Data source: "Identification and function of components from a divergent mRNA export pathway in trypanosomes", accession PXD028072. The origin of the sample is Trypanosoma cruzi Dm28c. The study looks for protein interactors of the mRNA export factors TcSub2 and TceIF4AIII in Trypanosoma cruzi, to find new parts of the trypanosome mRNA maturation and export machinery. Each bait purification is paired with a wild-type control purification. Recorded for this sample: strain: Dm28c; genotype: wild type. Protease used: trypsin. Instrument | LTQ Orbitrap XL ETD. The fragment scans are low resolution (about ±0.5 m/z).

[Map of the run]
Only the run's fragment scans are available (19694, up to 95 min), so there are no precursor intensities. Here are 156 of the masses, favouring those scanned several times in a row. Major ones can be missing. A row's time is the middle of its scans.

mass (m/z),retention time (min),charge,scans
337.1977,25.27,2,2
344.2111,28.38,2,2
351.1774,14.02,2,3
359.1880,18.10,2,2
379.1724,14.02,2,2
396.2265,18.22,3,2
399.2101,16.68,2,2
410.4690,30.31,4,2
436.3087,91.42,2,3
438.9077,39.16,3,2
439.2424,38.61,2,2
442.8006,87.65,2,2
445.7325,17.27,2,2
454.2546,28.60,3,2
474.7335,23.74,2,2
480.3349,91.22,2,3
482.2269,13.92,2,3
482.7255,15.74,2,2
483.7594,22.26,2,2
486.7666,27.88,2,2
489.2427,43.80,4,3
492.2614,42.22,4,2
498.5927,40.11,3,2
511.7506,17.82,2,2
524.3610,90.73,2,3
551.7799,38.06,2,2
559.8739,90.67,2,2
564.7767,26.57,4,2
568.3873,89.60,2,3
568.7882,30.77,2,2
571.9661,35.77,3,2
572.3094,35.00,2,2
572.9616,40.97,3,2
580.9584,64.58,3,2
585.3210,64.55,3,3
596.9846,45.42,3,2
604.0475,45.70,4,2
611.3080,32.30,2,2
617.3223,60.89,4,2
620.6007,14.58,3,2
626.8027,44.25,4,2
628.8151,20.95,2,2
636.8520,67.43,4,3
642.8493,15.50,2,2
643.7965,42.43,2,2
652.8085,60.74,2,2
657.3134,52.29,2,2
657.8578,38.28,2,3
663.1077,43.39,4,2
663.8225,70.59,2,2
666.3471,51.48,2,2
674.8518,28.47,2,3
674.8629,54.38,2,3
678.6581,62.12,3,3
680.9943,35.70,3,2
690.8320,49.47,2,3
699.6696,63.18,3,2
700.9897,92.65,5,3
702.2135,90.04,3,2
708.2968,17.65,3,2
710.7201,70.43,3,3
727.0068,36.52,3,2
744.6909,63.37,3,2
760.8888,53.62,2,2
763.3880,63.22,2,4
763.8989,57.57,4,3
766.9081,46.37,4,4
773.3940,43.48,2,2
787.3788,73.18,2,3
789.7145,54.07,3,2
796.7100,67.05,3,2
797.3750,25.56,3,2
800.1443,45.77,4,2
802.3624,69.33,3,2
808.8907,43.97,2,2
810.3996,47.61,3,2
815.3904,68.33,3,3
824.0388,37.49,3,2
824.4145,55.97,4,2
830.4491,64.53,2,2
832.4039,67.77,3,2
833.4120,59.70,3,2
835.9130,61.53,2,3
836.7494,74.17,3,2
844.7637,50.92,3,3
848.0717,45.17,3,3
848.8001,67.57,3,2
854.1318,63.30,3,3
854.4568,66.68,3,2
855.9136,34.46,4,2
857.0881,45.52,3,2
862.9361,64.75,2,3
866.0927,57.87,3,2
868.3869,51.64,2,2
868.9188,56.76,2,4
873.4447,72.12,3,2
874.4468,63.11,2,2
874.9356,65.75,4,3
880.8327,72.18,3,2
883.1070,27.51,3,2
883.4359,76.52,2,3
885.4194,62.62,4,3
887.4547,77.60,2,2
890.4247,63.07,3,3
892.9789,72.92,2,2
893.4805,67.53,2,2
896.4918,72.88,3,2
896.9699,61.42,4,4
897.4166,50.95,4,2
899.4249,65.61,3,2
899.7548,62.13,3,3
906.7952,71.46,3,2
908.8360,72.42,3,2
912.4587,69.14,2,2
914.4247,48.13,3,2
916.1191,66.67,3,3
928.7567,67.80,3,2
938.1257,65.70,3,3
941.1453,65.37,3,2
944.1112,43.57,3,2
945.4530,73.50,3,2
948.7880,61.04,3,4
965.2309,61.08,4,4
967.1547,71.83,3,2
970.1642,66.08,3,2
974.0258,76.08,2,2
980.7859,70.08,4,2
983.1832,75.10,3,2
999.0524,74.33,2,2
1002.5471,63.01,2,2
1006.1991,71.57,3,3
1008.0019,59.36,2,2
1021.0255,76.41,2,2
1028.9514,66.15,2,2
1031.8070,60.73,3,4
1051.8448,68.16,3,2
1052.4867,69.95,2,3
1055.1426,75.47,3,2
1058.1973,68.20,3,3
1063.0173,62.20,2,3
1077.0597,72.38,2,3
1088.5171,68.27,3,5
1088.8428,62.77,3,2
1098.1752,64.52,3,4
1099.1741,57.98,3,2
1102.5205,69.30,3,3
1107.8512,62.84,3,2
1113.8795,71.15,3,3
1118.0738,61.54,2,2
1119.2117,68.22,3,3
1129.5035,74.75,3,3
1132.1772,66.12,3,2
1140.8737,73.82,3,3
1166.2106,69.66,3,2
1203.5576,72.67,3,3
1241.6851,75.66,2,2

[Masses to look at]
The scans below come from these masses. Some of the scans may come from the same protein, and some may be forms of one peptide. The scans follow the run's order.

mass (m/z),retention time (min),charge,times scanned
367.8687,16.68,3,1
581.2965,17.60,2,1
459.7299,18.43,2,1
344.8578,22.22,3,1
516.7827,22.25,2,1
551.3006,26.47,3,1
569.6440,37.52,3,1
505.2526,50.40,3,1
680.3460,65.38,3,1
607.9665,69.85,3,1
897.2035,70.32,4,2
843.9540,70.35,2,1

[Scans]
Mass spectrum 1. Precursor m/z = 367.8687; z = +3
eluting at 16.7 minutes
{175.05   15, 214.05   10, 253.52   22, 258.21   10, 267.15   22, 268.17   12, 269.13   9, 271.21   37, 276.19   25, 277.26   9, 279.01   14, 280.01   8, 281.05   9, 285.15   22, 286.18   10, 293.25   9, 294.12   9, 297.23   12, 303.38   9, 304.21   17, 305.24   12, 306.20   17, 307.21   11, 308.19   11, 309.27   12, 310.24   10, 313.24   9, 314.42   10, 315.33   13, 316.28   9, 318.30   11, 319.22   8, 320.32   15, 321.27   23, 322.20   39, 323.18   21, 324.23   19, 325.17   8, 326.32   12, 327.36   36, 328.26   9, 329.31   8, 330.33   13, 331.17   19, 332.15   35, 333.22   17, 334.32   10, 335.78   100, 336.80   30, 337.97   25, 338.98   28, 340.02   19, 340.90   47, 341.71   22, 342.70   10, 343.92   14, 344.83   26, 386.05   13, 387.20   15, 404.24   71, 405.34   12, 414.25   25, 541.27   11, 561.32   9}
Peak identities: 175.05 is y1, 271.21 is y4(2+), 276.19 is y2, 285.15 is b2, 340.90 is b5-18(2+), 344.83 is y5(2+), 404.24 is y3, 405.34 is y3 13C, 414.25 is b3, 541.27 is y4, 561.32 is b4
Call: RKEFHQTR
Assignment confidence: 99%
Other contenders: none close

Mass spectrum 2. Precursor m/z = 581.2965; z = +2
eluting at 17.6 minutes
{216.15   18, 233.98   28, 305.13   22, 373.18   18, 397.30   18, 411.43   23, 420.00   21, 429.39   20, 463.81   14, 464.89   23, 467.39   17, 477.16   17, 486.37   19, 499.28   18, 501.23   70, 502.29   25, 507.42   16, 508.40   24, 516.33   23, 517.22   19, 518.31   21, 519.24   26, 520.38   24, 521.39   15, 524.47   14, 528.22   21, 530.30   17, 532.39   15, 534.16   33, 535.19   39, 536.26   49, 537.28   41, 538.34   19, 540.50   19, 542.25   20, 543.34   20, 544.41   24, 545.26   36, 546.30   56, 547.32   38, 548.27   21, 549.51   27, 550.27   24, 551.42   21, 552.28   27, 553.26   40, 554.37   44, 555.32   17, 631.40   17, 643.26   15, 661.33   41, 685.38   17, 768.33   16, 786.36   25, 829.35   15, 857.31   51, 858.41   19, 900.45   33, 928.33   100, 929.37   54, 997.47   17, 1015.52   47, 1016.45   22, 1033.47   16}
Peak identities: 216.15 is a2 or y2-18, 233.98 is y2, 305.13 is y3, 373.18 is b3, 477.16 is y5, 501.23 is b4, 502.29 is b4 13C, 661.33 is y7, 685.38 is b6, 768.33 is b7-18, 786.36 is b7, 857.31 is b8, 858.41 is b8 13C, 928.33 is b9, 929.37 is b9 13C, 997.47 is b10-18, 1015.52 is b10, 1016.45 is b10 13C
Call: SREQPSTAASK
Assignment confidence: 99%
Other contenders: none close

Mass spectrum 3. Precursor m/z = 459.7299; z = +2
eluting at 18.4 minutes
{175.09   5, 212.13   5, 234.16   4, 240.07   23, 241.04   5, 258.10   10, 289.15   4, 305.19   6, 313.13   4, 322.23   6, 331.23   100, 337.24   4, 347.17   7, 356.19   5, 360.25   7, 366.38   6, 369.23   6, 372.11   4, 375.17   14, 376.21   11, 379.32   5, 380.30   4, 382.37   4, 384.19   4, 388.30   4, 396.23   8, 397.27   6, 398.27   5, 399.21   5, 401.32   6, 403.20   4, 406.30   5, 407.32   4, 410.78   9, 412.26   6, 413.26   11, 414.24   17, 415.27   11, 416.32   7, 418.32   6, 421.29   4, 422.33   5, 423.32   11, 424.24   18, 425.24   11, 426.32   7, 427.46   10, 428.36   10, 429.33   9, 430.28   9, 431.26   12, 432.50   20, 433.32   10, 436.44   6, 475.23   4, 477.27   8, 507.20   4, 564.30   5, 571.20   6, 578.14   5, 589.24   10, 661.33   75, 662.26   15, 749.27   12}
Against scan 2, the neutral mass is about 243.13 Da lighter. Shared peaks include that scan's y2, y3, y5 and y7. Shifted by that mass: scan 2's b4 to 258.10 (b2 here).
Peak identities: 234.16 is y2, 240.07 is b2-18, 258.10 is b2, 305.19 is y3, 331.23 is y7(2+), 337.24 is b3-18, 424.24 is b4-18, 477.27 is y5, 564.30 is y6, 661.33 is y7, 662.26 is y7 13C
Call: EQPSTAASK
Assignment confidence: 95%
Other contenders: none close

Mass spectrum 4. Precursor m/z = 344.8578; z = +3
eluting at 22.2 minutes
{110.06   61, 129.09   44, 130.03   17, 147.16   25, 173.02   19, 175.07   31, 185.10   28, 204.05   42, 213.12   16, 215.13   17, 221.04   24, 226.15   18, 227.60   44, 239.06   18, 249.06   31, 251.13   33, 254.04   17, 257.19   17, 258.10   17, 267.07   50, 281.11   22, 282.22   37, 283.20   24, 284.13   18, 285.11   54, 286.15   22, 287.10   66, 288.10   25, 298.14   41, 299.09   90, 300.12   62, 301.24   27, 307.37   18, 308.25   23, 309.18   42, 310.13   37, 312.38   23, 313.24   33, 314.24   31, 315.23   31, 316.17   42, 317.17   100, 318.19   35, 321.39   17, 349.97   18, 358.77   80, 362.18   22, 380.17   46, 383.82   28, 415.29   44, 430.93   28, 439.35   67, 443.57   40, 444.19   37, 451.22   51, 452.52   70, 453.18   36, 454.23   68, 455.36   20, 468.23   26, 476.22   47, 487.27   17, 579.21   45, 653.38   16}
Peak identities: 110.06 is immonium H, 129.09 is y1-18, 147.16 is y1, 204.05 is y2, 226.15 is b4(2+), 227.60 is y4(2+), 239.06 is a2, 267.07 is b2, 281.11 is b5-18(2+), 317.17 is y3, 358.77 is b6(2+), 362.18 is b3-18, 380.17 is b3, 383.82 is y7(2+), 415.29 is b7(2+), 444.19 is b8(2+), 451.22 is b4, 454.23 is y4, 455.36 is y4 13C, 579.21 is b5, 653.38 is y6
Call: HEIAQHLGK
Assignment confidence: 99%
Other contenders: none close

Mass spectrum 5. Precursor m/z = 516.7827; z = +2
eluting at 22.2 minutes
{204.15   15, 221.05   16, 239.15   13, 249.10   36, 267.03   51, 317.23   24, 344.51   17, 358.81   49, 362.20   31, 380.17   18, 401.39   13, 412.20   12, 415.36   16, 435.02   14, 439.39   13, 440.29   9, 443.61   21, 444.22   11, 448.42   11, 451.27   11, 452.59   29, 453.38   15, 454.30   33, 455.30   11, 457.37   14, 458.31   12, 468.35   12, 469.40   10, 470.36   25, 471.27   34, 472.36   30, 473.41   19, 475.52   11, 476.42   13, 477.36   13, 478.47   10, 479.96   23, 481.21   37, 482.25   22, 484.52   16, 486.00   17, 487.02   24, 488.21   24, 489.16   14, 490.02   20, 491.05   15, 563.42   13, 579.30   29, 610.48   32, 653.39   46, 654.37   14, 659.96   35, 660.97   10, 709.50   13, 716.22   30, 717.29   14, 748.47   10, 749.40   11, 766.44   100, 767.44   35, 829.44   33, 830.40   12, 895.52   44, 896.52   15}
Same neutral mass as scan 4, in a different charge state and at about the same time. Shared peaks include that scan's b3, b4, b5, b6(2+), y2, y3, y4 and y6.
Peak identities: 204.15 is y2, 239.15 is a2, 249.10 is b2-18, 267.03 is b2, 317.23 is y3, 358.81 is b6(2+), 362.20 is b3-18, 380.17 is b3, 448.42 is y8(2+), 451.27 is b4, 454.30 is y4, 455.30 is y4 13C, 579.30 is b5, 653.39 is y6, 654.37 is y6 13C, 749.40 is y7-17, 766.44 is y7, 767.44 is y7 13C, 829.44 is b7, 830.40 is b7 13C, 895.52 is y8, 896.52 is y8 13C
Call: HEIAQHLGK
Assignment confidence: 99%
Other contenders: none close

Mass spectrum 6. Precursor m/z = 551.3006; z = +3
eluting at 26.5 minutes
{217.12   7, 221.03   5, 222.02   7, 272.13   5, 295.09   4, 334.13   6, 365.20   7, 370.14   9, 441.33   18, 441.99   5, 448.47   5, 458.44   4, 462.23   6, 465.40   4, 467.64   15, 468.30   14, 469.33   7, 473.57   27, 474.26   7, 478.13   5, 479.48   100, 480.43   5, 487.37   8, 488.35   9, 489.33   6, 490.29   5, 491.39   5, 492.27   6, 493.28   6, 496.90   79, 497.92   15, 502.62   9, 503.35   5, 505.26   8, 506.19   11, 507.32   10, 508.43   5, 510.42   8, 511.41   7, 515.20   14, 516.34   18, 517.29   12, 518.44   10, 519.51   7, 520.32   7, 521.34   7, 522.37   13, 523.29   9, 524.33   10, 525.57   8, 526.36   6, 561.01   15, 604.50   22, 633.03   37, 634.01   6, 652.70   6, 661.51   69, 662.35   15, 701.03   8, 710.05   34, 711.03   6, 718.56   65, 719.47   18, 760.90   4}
Peak identities: 217.12 is b2, 272.13 is y2, 370.14 is b4-18 or b8-18(2+), 448.47 is y8(2+), 468.30 is y4, 479.48 is b10(2+) or y14(3+), 496.90 is y9(2+), 515.20 is b6-17 or b11(2+), 561.01 is y10(2+), 604.50 is y11(2+), 633.03 is y12(2+), 661.51 is y13(2+), 718.56 is y14(2+)
Call: SENGGSKPSIARPVPR
Assignment confidence: 99%
Other contenders: none close

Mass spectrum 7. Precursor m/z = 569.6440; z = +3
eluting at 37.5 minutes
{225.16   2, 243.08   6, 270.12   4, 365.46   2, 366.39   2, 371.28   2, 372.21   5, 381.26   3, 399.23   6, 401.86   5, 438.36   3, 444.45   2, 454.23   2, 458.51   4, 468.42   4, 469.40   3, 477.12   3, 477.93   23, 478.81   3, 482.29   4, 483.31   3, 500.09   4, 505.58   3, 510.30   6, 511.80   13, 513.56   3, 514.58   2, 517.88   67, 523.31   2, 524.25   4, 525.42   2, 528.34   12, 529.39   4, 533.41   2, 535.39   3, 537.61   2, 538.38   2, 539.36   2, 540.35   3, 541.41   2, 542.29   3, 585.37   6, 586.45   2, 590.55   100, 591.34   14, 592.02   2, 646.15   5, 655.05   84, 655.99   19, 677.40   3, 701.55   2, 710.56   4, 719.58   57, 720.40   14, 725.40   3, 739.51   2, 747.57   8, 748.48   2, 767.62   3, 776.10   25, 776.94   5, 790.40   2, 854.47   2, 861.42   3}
Peak identities: 399.23 is b4, 477.93 is y8(2+), 517.88 is y14(3+), 528.34 is b5, 529.39 is b5 13C, 585.37 is b6, 586.45 is b6 13C, 590.55 is y11(2+), 655.05 is y12(2+), 719.58 is y13(2+), 776.10 is y14(2+)
Call: GVLEEGPAPQSTRPLR
Assignment confidence: 99%
Other contenders: none close

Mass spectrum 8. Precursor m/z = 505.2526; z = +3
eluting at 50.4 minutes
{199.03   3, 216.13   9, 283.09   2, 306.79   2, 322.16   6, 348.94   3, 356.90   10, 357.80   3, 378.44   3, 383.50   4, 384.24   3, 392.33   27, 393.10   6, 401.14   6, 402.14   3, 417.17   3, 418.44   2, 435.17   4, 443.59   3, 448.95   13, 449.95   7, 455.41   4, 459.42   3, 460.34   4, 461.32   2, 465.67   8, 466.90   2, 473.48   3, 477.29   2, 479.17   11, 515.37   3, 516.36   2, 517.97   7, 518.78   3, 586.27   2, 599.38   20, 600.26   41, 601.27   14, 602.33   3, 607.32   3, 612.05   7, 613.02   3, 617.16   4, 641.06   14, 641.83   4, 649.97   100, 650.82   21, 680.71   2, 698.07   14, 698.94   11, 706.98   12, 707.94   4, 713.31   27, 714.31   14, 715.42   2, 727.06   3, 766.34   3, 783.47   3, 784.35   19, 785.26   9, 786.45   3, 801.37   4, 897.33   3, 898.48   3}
Peak identities: 199.03 is b2-17, 216.13 is b2, 322.16 is y2, 356.90 is b6-18(2+), 392.33 is b7-18(2+), 401.14 is b7(2+), 448.95 is b8-18(2+) or y7(2+), 515.37 is b9(2+), 599.38 is y9(2+), 600.26 is y4, 601.27 is y4 13C, 617.16 is b5, 649.97 is y10(2+), 698.07 is y11-18(2+), 706.98 is y11(2+), 713.31 is y5, 714.31 is y5 13C, 784.35 is y6, 785.26 is y6 13C, 801.37 is b7
Call: TNTYHIAIDYFR
Assignment confidence: 99%
Other contenders: none close

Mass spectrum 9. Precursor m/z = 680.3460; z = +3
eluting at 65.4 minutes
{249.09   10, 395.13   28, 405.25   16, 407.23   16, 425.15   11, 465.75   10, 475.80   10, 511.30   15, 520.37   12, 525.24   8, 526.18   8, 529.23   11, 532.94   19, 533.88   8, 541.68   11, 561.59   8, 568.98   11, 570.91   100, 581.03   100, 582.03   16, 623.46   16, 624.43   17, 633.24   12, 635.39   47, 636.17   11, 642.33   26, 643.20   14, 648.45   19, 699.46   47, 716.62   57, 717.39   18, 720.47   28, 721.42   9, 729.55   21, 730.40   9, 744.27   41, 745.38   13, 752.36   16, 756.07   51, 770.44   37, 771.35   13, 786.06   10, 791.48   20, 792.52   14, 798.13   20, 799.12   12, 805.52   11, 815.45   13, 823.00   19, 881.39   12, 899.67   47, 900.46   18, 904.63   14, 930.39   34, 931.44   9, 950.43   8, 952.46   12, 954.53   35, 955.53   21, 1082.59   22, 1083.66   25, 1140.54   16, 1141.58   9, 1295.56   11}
Peak identities: 395.13 is y3, 465.75 is y7(2+), 511.30 is b6-18, 529.23 is b6, 561.59 is y9-18(2+), 570.91 is y9(2+), 624.43 is b7-18, 635.39 is y10(2+), 642.33 is b7, 643.20 is b7 13C, 648.45 is b14(2+), 699.46 is y12(2+) or b8, 744.27 is y5, 745.38 is y5 13C, 752.36 is b9-18, 756.07 is y13(2+), 770.44 is b9, 771.35 is b9 13C, 805.52 is y14(2+), 815.45 is y6, 823.00 is b16(2+), 899.67 is y16(2+), 904.63 is b17(2+), 930.39 is y7, 931.44 is y7 13C, 1140.54 is y9, 1141.58 is y9 13C, 1295.56 is b14
Call: AAVTSVLGAEPIDAYWYGR
Assignment confidence: 99%
Other contenders: none close

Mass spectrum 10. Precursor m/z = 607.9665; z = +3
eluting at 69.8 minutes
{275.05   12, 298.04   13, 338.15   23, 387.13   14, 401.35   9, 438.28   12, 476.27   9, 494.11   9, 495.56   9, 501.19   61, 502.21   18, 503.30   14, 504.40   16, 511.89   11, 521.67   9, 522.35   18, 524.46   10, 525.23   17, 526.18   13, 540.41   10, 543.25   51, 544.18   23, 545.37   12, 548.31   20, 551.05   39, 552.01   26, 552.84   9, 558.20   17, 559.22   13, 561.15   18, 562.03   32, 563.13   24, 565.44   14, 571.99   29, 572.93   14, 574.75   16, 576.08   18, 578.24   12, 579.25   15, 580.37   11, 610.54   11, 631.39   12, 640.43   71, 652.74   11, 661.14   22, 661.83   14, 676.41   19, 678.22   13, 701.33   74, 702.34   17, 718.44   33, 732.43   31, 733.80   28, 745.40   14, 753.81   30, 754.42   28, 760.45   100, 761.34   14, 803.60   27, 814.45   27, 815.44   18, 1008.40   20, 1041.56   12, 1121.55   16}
Peak identities: 338.15 is y2, 387.13 is b4, 501.19 is y3, 502.21 is y3 13C, 525.23 is b6-18 or y8(2+), 543.25 is b6, 544.18 is b6 13C, 561.15 is b11(2+), 640.43 is y10(2+), 701.33 is y5, 702.34 is y5 13C, 718.44 is y12(2+), 753.81 is y13(2+), 803.60 is y14(2+), 814.45 is y6, 815.44 is y6 13C, 1008.40 is b10, 1121.55 is b11
Call: DTVAGVAC[+57.0215]SFLVTYYR
Assignment confidence: 99%
Other contenders: none close

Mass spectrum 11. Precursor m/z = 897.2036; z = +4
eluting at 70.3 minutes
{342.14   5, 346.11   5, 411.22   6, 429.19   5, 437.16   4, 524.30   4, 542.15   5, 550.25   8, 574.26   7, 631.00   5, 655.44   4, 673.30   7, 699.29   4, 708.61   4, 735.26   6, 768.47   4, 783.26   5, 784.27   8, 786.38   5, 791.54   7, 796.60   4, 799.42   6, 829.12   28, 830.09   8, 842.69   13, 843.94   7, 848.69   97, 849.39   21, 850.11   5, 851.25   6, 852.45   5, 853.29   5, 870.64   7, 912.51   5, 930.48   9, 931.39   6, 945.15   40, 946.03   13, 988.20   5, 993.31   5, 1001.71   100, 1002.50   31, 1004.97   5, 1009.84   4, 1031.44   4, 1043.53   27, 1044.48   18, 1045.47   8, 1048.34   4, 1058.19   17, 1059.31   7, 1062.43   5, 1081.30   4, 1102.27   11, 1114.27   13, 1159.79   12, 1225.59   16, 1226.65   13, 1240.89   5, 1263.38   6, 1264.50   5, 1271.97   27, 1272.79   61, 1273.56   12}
Peak identities: 346.11 is b3, 574.26 is b5, 655.44 is b6-18, 673.30 is b6, 699.29 is y5, 784.27 is b7-18, 829.12 is y14(2+), 848.69 is y22(3+), 849.39 is b15(2+), 912.51 is b8-18, 930.48 is b8, 931.39 is b8 13C, 945.15 is y16(2+), 1001.71 is y17(2+), 1043.53 is b9, 1044.48 is b9 13C, 1058.19 is y18(2+), 1062.43 is y8, 1271.97 is y22(2+)
Call: VM[+15.9949]VVEVEQIPEDSIIMTPAQVAQHLLEEHER
Assignment confidence: 90%
Other contenders: none close

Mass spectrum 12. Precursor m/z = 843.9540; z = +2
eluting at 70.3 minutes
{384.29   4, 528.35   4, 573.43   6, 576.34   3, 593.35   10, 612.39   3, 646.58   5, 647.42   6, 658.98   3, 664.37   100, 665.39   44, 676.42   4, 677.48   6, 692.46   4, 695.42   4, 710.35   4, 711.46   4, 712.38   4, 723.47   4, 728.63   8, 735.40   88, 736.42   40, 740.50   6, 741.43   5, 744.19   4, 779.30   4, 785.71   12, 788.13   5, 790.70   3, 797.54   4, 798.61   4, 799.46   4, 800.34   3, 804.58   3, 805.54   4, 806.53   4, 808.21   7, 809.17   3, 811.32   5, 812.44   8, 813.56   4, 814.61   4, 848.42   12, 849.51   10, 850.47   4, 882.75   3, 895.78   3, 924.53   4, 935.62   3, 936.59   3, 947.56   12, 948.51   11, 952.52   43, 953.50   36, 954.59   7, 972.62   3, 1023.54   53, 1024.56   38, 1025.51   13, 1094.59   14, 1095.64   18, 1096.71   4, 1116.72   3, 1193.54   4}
Peak identities: 576.34 is b5-17, 593.35 is b5, 647.42 is y5-17, 664.37 is y5, 665.39 is y5 13C, 712.38 is a6, 723.47 is b6-17, 735.40 is y6, 736.42 is y6 13C, 740.50 is b6, 848.42 is y7, 924.53 is a8, 935.62 is b8-17, 947.56 is y8, 952.52 is b8, 1023.54 is b9, 1024.56 is b9 13C, 1094.59 is y9
Call: AFFQVFVLAPTQYR
Assignment confidence: 99%
Other contenders: none close

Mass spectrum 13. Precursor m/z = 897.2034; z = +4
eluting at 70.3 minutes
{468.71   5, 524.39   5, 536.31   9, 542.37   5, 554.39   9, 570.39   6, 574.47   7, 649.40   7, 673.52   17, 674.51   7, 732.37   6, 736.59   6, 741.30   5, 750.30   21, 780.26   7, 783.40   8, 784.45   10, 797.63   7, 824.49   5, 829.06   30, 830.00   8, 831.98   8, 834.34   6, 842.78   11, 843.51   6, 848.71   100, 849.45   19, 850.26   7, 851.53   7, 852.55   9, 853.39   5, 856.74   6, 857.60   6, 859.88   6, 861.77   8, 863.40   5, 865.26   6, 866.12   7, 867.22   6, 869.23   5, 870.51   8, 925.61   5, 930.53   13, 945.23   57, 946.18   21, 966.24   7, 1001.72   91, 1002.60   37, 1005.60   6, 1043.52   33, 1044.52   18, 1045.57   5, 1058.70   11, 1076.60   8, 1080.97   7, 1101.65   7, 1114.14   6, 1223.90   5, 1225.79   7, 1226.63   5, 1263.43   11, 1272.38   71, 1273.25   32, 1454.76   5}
Same precursor as scan 11 and at about the same time. Recurring here: that scan's b8, b9, b15(2+), y14(2+), y16(2+), y17(2+), y22(2+) and y22(3+).
Peak identities: 570.39 is y4, 574.47 is b5, 673.52 is b6, 674.51 is b6 13C, 784.45 is b7-18, 829.06 is y14(2+), 848.71 is y22(3+), 849.45 is b15(2+), 925.61 is y7, 930.53 is b8, 945.23 is y16(2+), 1001.72 is y17(2+), 1043.52 is b9, 1044.52 is b9 13C, 1101.65 is y19(2+), 1223.90 is y21(2+), 1272.38 is y22(2+), 1454.76 is b13-17
Call: VM[+15.9949]VVEVEQIPEDSIIMTPAQVAQHLLEEHER
Assignment confidence: 90%
Other contenders: none close

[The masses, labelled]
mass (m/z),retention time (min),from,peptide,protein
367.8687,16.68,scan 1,RKEFHQTR,NTF2 domain-containing protein (A0A2V2VFX3)
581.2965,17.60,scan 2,SREQPSTAASK,NTF2 domain-containing protein (A0A2V2VFX3)
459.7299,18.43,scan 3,EQPSTAASK,NTF2 domain-containing protein (A0A2V2VFX3)
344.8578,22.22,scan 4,HEIAQHLGK,NTF2 domain-containing protein (A0A2V2VFX3)
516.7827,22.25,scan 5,HEIAQHLGK,NTF2 domain-containing protein (A0A2V2VFX3)
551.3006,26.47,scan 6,SENGGSKPSIARPVPR,NTF2 domain-containing protein (A0A2V2VFX3)
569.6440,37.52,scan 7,GVLEEGPAPQSTRPLR,NTF2 domain-containing protein (A0A2V2VFX3)
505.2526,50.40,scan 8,TNTYHIAIDYFR,NTF2 domain-containing protein (A0A2V2VFX3)
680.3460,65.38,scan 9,AAVTSVLGAEPIDAYWYGR,a variant or close relative of NTF2 domain-containing protein (A0A2V2VFX3)
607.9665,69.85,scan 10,DTVAGVAC[+57.0215]SFLVTYYR,NTF2 domain-containing protein (A0A2V2VFX3)
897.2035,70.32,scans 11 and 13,VM[+15.9949]VVEVEQIPEDSIIMTPAQVAQHLLEEHER,NTF2 domain-containing protein (A0A2V2VFX3)
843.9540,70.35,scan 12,AFFQVFVLAPTQYR,NTF2 domain-containing protein (A0A2V2VFX3)

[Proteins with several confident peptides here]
- Scans 1, 2, 3, 4, 5, 6, 7, 8, 9, 10, 11, 12 and 13: 11 peptides of NTF2 domain-containing protein (C3747_271g40, A0A2V2VFX3) or of its close relatives.